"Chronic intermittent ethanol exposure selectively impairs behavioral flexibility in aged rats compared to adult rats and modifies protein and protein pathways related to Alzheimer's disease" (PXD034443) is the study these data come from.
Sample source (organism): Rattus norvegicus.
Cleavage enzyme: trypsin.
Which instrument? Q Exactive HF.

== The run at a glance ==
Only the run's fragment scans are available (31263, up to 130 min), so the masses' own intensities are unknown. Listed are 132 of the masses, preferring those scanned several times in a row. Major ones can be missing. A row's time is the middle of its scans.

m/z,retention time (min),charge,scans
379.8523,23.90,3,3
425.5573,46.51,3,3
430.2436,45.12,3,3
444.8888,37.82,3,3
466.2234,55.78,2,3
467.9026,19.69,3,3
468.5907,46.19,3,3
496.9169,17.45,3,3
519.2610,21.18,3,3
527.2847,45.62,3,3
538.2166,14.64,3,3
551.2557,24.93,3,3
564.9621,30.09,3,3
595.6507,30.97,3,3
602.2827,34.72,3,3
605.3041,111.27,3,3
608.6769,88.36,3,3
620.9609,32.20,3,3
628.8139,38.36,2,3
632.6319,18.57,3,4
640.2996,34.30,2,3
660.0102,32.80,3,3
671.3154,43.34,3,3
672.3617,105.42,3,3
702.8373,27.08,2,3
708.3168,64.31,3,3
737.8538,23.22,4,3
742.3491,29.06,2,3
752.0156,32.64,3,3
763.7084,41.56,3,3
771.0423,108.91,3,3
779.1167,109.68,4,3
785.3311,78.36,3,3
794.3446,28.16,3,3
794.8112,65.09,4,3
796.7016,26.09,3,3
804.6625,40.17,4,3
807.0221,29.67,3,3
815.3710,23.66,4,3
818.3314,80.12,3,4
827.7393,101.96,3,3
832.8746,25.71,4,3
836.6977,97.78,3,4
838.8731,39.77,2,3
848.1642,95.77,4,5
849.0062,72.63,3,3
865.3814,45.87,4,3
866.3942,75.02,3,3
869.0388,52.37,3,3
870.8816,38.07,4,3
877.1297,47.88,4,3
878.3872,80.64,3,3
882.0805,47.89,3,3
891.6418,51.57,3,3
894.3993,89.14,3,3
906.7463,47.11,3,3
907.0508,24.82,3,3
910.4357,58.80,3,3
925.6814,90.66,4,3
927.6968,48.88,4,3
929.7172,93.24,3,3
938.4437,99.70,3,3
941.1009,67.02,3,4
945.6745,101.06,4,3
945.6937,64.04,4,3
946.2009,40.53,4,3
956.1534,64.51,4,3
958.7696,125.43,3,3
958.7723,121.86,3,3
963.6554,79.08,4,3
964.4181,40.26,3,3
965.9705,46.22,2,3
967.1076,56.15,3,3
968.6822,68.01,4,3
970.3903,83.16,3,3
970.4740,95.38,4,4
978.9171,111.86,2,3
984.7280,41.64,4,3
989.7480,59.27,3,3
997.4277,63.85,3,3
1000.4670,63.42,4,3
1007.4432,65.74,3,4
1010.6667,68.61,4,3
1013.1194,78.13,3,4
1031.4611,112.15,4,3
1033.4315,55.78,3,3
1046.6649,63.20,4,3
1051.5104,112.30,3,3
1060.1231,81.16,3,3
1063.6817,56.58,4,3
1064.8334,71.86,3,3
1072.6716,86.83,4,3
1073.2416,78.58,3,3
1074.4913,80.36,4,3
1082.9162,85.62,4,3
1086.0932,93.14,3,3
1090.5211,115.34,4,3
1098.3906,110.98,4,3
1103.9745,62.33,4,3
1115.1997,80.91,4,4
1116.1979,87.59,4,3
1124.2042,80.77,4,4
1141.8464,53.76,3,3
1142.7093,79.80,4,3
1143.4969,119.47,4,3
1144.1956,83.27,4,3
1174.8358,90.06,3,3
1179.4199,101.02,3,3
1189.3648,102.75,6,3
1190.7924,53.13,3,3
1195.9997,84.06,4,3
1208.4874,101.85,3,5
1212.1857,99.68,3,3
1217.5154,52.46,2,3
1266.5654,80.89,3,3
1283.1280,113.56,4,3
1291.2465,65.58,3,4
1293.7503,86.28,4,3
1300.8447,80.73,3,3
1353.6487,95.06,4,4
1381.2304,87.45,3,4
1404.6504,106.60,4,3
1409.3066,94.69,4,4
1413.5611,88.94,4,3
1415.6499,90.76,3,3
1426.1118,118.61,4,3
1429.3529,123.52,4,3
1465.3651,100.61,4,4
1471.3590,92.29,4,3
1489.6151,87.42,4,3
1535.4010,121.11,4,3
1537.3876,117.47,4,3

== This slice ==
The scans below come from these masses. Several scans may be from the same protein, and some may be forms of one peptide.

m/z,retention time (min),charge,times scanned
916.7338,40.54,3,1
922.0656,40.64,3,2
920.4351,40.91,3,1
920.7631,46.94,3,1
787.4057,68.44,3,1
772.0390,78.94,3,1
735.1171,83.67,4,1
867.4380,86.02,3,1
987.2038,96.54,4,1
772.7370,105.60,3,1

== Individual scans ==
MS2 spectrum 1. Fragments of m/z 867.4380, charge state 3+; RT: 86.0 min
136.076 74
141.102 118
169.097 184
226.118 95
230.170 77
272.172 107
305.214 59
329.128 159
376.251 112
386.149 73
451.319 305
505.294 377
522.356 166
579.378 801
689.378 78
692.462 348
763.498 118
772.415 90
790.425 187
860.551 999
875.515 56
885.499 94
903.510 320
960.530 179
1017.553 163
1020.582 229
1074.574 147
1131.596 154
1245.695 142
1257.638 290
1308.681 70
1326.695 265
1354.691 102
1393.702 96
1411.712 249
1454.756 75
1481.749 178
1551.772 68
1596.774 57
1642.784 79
Annotated peaks: 451.319 [y1 +K[TMTpro]]; 522.356 [y2 +A]; 579.378 [y3 +G]; 692.462 [y4 +L]; 763.498 [y5 +A]; 860.551 [y6 +P]; 1020.582 [y7 +C[Carbamidomethyl]]; 1245.695 [y10 +PGA]; 376.251 [b1 +[TMTpro]-A]; 505.294 [b2 +E]; 689.378 [b4 +PS]; 790.425 [b5 +T]; 903.510 [b6 +L]; 960.530 [b7 +G]; 1017.553 [b8 +G]; 1074.574 [b9 +G]; 1131.596 [b10 +G]; 772.415 [b5-H2O]; 885.499 [b6-H2O]; 1257.638 [b12-H3PO4]; 1354.691 [b13-H3PO4]; 1411.712 [b14-H3PO4]; 1642.784 [b16-H3PO4]; 875.515 [a6]; 141.102 [int(PA-CO)]; 169.097 [int(PA)]; 226.118 [int(PGA)]; 329.128 [int(AC[Carbamidomethyl]P)]; 386.149 [int(PGAC[Carbamidomethyl])]; 305.214 [intact tag]
Best candidate: [TMTpro]-AEPSTLGGGGGS[Phospho]PGAC[Carbamidomethyl]PALGAK[TMTpro] 0.99

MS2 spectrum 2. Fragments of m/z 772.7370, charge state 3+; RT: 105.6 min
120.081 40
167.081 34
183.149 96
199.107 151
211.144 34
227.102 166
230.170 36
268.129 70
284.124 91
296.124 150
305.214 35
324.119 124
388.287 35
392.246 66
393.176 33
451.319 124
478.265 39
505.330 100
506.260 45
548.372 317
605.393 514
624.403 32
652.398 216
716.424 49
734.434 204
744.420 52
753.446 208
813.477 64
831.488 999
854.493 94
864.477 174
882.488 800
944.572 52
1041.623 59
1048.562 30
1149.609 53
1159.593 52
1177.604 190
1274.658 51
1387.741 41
Annotated peaks: 451.319 [y1 +K[TMTpro]]; 548.372 [y2 +P]; 605.393 [y3 +G]; 734.434 [y4 +E]; 831.488 [y5 +P]; 944.572 [y6 +L]; 1041.623 [y7 +P]; 392.246 [b1 +[TMTpro]-S]; 505.330 [b2 +L]; 652.398 [b3 +F]; 753.446 [b4 +T]; 882.488 [b5 +E]; 716.424 [y4-H2O]; 813.477 [y5-H2O]; 864.477 [b5-H2O]; 1048.562 [b7-H3PO4]; 1177.604 [b8-H3PO4]; 1274.658 [b9-H3PO4]; 1387.741 [b10-H3PO4]; 624.403 [a3]; 854.493 [a5]; 183.149 [int(PL-CO)]; 199.107 [int(EP-CO)]; 211.144 [int(PL)]; 227.102 [int(EP)]; 284.124 [int(PEG)]; 120.081 [Imm-F]; 305.214 [intact tag]
Best candidate: [TMTpro]-SLFTEPS[Phospho]EPLPEGPK[TMTpro] 0.99

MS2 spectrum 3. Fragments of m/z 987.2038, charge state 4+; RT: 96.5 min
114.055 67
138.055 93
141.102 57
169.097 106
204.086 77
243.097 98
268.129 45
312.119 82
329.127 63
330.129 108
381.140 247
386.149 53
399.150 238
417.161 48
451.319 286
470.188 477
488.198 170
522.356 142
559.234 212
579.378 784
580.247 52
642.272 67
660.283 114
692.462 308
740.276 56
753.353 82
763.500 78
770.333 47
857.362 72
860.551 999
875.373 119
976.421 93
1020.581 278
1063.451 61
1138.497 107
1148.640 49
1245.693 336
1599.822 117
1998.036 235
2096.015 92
Annotated peaks: 451.319 [y1 +K[TMTpro]]; 522.356 [y2 +A]; 579.378 [y3 +G]; 692.462 [y4 +L]; 763.500 [y5 +A]; 860.551 [y6 +P]; 1020.581 [y7 +C[Carbamidomethyl]]; 1148.640 [y9 +GA]; 1245.693 [y10 +P]; 2096.015 [y20]; 114.055 [b1 +[Acetyl]-A]; 243.097 [b2 +E]; 330.129 [b3 +S]; 417.161 [b4 +S]; 488.198 [b5 +A]; 559.234 [b6 +A]; 660.283 [b7 +T]; 875.373 [b9 +QS]; 1599.822 [y16-H3PO4]; 1998.036 [y20-H3PO4]; 312.119 [b3-H2O]; 399.150 [b4-H2O]; 470.188 [b5-H2O]; 642.272 [b7-H2O]; 770.333 [b8-H2O]; 857.362 [b9-H2O]; 141.102 [int(PA-CO)]; 169.097 [int(PA)]; 329.127 [int(AC[Carbamidomethyl]P)]; 386.149 [int(PGAC[Carbamidomethyl])]
Best candidate: [Acetyl]-AESSAATQSPSVSSSSSGAEPSTLGGGGGS[Phospho]PGAC[Carbamidomethyl]PALGAK[TMTpro] 0.50; else [Acetyl]-AESSAATQSPSVSSSSSGAEPS[Phospho]TLGGGGGSPGAC[Carbamidomethyl]PALGAK[TMTpro] 0.10; else [Acetyl]-AESSAATQSPS[Phospho]VSSSSSGAEPSTLGGGGGSPGAC[Carbamidomethyl]PALGAK[TMTpro] 0.05; else something unlisted 0.35
Same sequence; the site is what is uncertain.

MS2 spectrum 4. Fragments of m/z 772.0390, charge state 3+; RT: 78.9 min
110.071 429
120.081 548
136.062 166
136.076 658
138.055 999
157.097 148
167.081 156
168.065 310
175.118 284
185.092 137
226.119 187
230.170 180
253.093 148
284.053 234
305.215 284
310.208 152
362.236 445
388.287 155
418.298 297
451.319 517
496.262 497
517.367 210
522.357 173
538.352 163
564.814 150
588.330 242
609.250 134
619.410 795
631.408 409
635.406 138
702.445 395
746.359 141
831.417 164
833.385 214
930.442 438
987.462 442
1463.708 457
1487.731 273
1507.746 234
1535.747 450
Annotated peaks: 175.118 [y1 +R]; 496.262 [y4 +PSH]; 746.359 [y6 +SY]; 833.385 [y7 +S]; 930.442 [y8 +P]; 987.462 [y9 +G]; 418.298 [b1 +[TMTpro]-L]; 517.367 [b2 +V]; 631.408 [b3 +N]; 702.445 [b4 +A]; 1463.708 [b11-H2O]; 110.071 [Imm-H]; 136.076 [Imm-Y]; 305.215 [intact tag]
Best candidate: [TMTpro]-LVNALS[Phospho]EDTGPSSYPSHR 0.95; else [TMTpro]-LVNALSEDT[Phospho]GPSSYPSHR 0.05
Same sequence; the site is what is uncertain.

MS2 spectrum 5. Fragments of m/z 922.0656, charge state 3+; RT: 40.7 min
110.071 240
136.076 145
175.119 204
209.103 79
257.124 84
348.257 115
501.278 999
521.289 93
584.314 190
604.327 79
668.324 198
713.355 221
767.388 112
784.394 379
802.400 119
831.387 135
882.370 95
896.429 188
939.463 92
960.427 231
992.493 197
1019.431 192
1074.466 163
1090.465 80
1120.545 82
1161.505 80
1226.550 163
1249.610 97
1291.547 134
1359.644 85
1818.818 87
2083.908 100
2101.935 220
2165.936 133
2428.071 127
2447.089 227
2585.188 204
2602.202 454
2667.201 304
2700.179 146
Annotated peaks: 175.119 [y1 +R]; 501.278 [y4 +PTQ]; 882.370 [y7 +AET[Phospho]]; 1019.431 [y8 +H]; 1090.465 [y9 +A]; 521.289 [b2 +[TMTpro]-SE]; 668.324 [b3 +M[Oxidation]]; 831.387 [b4 +Y]; 960.427 [b5 +E]; 1074.466 [b6 +N]; 1161.505 [b7 +S]; 584.314 [y5-H3PO4]; 713.355 [y6-H3PO4]; 784.394 [y7-H3PO4]; 992.493 [y9-H3PO4]; 1120.545 [y10-H3PO4]; 604.327 [b3-CH4SO]; 767.388 [b4-CH4SO]; 896.429 [b5-CH4SO]; 1226.550 [b8-CH4SO]; 1818.818 [b13-CH4SO]; 2165.936 [b16-H3PO4]; 209.103 [int(AH)]; 257.124 [int(QQ)]; 110.071 [Imm-H]; 136.076 [Imm-Y]
Best candidate: [TMTpro]-SEM[Oxidation]YENSEQQQAHAET[Phospho]PTQR 0.99

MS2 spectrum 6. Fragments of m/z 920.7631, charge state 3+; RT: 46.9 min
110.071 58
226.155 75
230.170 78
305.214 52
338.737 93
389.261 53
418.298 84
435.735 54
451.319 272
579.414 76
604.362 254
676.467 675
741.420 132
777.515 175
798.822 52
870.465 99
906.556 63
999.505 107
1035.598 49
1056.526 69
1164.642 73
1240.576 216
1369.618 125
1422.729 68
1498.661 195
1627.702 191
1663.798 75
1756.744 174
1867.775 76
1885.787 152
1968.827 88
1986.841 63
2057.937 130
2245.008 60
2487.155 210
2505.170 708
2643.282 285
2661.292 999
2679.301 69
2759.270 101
Annotated peaks: 906.556 [y5]; 1035.598 [y6 +E]; 1164.642 [y7 +E]; 1422.729 [y9 +EE]; 1663.798 [y11-NH3]; 305.214 [intact tag]
Best candidate: [TMTpro]-EEEEEEEEEEEEK[TMTpro]EVAR with an M+1 precursor 0.70; else something unlisted 0.30

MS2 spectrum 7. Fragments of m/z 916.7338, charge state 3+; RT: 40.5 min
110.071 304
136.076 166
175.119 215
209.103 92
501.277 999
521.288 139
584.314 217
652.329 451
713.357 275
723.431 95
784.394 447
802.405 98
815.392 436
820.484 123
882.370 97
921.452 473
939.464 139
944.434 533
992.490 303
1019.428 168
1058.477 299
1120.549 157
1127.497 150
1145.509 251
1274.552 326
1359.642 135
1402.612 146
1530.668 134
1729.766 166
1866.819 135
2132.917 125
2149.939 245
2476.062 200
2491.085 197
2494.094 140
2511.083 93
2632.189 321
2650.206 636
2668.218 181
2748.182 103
Against scan 5, the neutral mass is about 16.00 Da lighter. The peaks in common include that scan's b2, y1, y4, y7 and y8. Shifted by that mass: scan 5's b3 to 652.329, b4 to 815.392, b5 to 944.434, b6 to 1058.477, b7 to 1145.509.
Annotated peaks: 175.119 [y1 +R]; 501.277 [y4 +PTQ]; 882.370 [y7 +AET[Phospho]]; 1019.428 [y8 +H]; 521.288 [b2 +[TMTpro]-SE]; 652.329 [b3 +M]; 815.392 [b4 +Y]; 944.434 [b5 +E]; 1058.477 [b6 +N]; 1145.509 [b7 +S]; 1274.552 [b8 +E]; 1402.612 [b9 +Q]; 1530.668 [b10 +Q]; 1729.766 [b12 +QA]; 1866.819 [b13 +H]; 584.314 [y5-H3PO4]; 713.357 [y6-H3PO4]; 784.394 [y7-H3PO4]; 921.452 [y8-H3PO4]; 992.490 [y9-H3PO4]; 1120.549 [y10-H3PO4]; 1127.497 [b7-H2O]; 2149.939 [b16-H3PO4]; 2748.182 [parent]; 209.103 [int(AH)]; 110.071 [Imm-H]; 136.076 [Imm-Y]
Best candidate: [TMTpro]-SEMYENSEQQQAHAET[Phospho]PTQR 0.99

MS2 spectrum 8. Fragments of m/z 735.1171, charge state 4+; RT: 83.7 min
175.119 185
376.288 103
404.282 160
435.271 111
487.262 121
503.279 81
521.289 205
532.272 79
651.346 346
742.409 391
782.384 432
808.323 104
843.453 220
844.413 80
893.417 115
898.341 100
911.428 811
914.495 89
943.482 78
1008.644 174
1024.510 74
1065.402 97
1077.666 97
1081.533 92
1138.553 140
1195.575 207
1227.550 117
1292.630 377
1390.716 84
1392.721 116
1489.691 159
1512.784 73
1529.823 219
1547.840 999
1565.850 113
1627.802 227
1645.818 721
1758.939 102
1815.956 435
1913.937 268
Annotated peaks: 175.119 [y1 +R]; 435.271 [y3 +FI]; 651.346 [y5 +SE]; 782.384 [y6 +M]; 911.428 [y7 +E]; 1024.510 [y8 +I]; 1081.533 [y9 +G]; 1138.553 [y10 +G]; 1195.575 [y11 +G]; 1292.630 [y12 +P]; 1008.644 [b3 +[TMTpro]-RK[TMTpro]D]; 1645.818 [b9]; 1913.937 [b13]; 893.417 [y7-H2O]; 1077.666 [b4-H3PO4]; 1512.784 [b8-H2O]; 1547.840 [b9-H3PO4]; 1627.802 [b9-H2O]; 1758.939 [b12-H3PO4]; 1815.956 [b13-H3PO4]
Best candidate: [TMTpro]-RK[TMTpro]DS[Phospho]NGPSDPGGGIEMSEFIR 0.80; else [TMTpro]-RK[TMTpro]DSNGPS[Phospho]DPGGGIEMSEFIR 0.20
Same sequence; the site is what is uncertain.

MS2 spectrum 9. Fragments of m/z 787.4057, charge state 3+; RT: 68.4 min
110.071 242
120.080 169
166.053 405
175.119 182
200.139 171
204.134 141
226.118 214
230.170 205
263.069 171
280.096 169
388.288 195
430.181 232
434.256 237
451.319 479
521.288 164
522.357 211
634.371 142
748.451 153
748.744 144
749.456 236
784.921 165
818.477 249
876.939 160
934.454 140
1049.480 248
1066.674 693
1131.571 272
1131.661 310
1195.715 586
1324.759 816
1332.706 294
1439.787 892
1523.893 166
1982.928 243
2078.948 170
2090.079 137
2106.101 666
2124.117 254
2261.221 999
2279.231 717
Annotated peaks: 175.119 [y1 +R]; 1131.661 [y10]; 434.256 [b1 +[TMTpro]-E]; 1131.571 [b8-H3PO4]; 110.071 [Imm-H]
Best candidate: [TMTpro]-EAAENRSS[Phospho]PTHLALPNIR 0.40; else [TMTpro]-EAAENRS[Phospho]SPTHLALPNIR 0.20; else something unlisted 0.40
Same sequence; the site is what is uncertain.

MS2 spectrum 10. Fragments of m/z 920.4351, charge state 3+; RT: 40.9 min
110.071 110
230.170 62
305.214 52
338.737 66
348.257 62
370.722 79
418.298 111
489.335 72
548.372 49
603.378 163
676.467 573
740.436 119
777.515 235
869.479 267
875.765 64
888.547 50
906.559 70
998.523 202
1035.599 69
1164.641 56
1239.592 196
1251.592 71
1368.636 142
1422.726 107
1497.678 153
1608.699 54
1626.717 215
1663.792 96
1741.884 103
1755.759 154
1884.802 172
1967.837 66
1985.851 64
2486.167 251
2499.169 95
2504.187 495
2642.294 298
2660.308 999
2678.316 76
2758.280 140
Annotated peaks: 906.559 [y5]; 1035.599 [y6 +E]; 1164.641 [y7 +E]; 1422.726 [y9 +EE]; 888.547 [y5-H2O]; 1663.792 [y11-NH3]; 305.214 [intact tag]
Best candidate: [TMTpro]-EEEEEEEEEEEEK[TMTpro]EVAR 0.80; else something unlisted 0.20

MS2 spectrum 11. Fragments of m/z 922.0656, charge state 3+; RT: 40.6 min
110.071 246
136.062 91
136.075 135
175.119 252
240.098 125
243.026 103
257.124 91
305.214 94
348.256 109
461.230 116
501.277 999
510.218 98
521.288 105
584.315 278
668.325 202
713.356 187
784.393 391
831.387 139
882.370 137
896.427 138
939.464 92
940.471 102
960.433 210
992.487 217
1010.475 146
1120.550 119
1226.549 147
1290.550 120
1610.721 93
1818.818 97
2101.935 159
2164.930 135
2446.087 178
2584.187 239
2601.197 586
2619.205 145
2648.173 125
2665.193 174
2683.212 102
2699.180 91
The same precursor as scan 5 and at about the same time. Recurring here: that scan's b2, b3, b4, b5, y1, y4 and y7.
Annotated peaks: 175.119 [y1 +R]; 501.277 [y4 +PTQ]; 882.370 [y7 +AET[Phospho]]; 510.218 [y8^2 +H]; 521.288 [b2 +[TMTpro]-SE]; 668.325 [b3 +M[Oxidation]]; 831.387 [b4 +Y]; 960.433 [b5 +E]; 1290.550 [b8 +NSE]; 584.315 [y5-H3PO4]; 713.356 [y6-H3PO4]; 784.393 [y7-H3PO4]; 461.230 [y8-H3PO4^2]; 992.487 [y9-H3PO4]; 1120.550 [y10-H3PO4]; 896.427 [b5-CH4SO]; 1010.475 [b6-CH4SO]; 1226.549 [b8-CH4SO]; 1610.721 [b11-CH4SO]; 1818.818 [b13-CH4SO]; 257.124 [int(QQ)]; 110.071 [Imm-H]; 136.075 [Imm-Y]; 305.214 [intact tag]
Best candidate: [TMTpro]-SEM[Oxidation]YENSEQQQAHAET[Phospho]PTQR 0.99

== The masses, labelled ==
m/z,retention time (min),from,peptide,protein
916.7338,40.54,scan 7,[TMTpro]-SEMYENSEQQQAHAET[Phospho]PTQR,Rtn3
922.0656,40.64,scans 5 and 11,[TMTpro]-SEM[Oxidation]YENSEQQQAHAET[Phospho]PTQR,Rtn3
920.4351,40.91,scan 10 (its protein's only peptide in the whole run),[TMTpro]-EEEEEEEEEEEEK[TMTpro]EVAR (uncertain),"St3gal4, if the peptide is right (rests on one peptide)"
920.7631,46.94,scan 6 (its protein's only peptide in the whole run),[TMTpro]-EEEEEEEEEEEEK[TMTpro]EVAR with an M+1 precursor (uncertain),"St3gal4, if the peptide is right (rests on one peptide)"
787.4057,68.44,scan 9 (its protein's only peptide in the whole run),[TMTpro]-EAAENRSS[Phospho]PTHLALPNIR (only a guess),"Hectd2, if the peptide is right (rests on one peptide)"
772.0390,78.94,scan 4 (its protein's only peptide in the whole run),[TMTpro]-LVNALS[Phospho]EDTGPSSYPSHR (site uncertain),Cmklr1 (rests on one peptide)
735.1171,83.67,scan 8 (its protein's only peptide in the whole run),[TMTpro]-RK[TMTpro]DS[Phospho]NGPSDPGGGIEMSEFIR (site uncertain),Pcnx1 (rests on one peptide)
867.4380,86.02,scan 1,[TMTpro]-AEPSTLGGGGGS[Phospho]PGAC[Carbamidomethyl]PALGAK[TMTpro],Rtn3
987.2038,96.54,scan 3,[Acetyl]-AESSAATQSPSVSSSSSGAEPSTLGGGGGS[Phospho]PGAC[Carbamidomethyl]PALGAK[TMTpro] (only a guess),"Rtn3, if the peptide is right"
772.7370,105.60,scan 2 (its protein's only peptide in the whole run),[TMTpro]-SLFTEPS[Phospho]EPLPEGPK[TMTpro],Slc30a3 (rests on one peptide)

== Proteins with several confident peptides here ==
- Scans 1, 5, 7 and 11: 2 peptides of Reticulon-3 (Rtn3, Q6RJR6). These scans cover residues 20-41 and 488-507 of its 940 residues. Scan 3 may belong here too.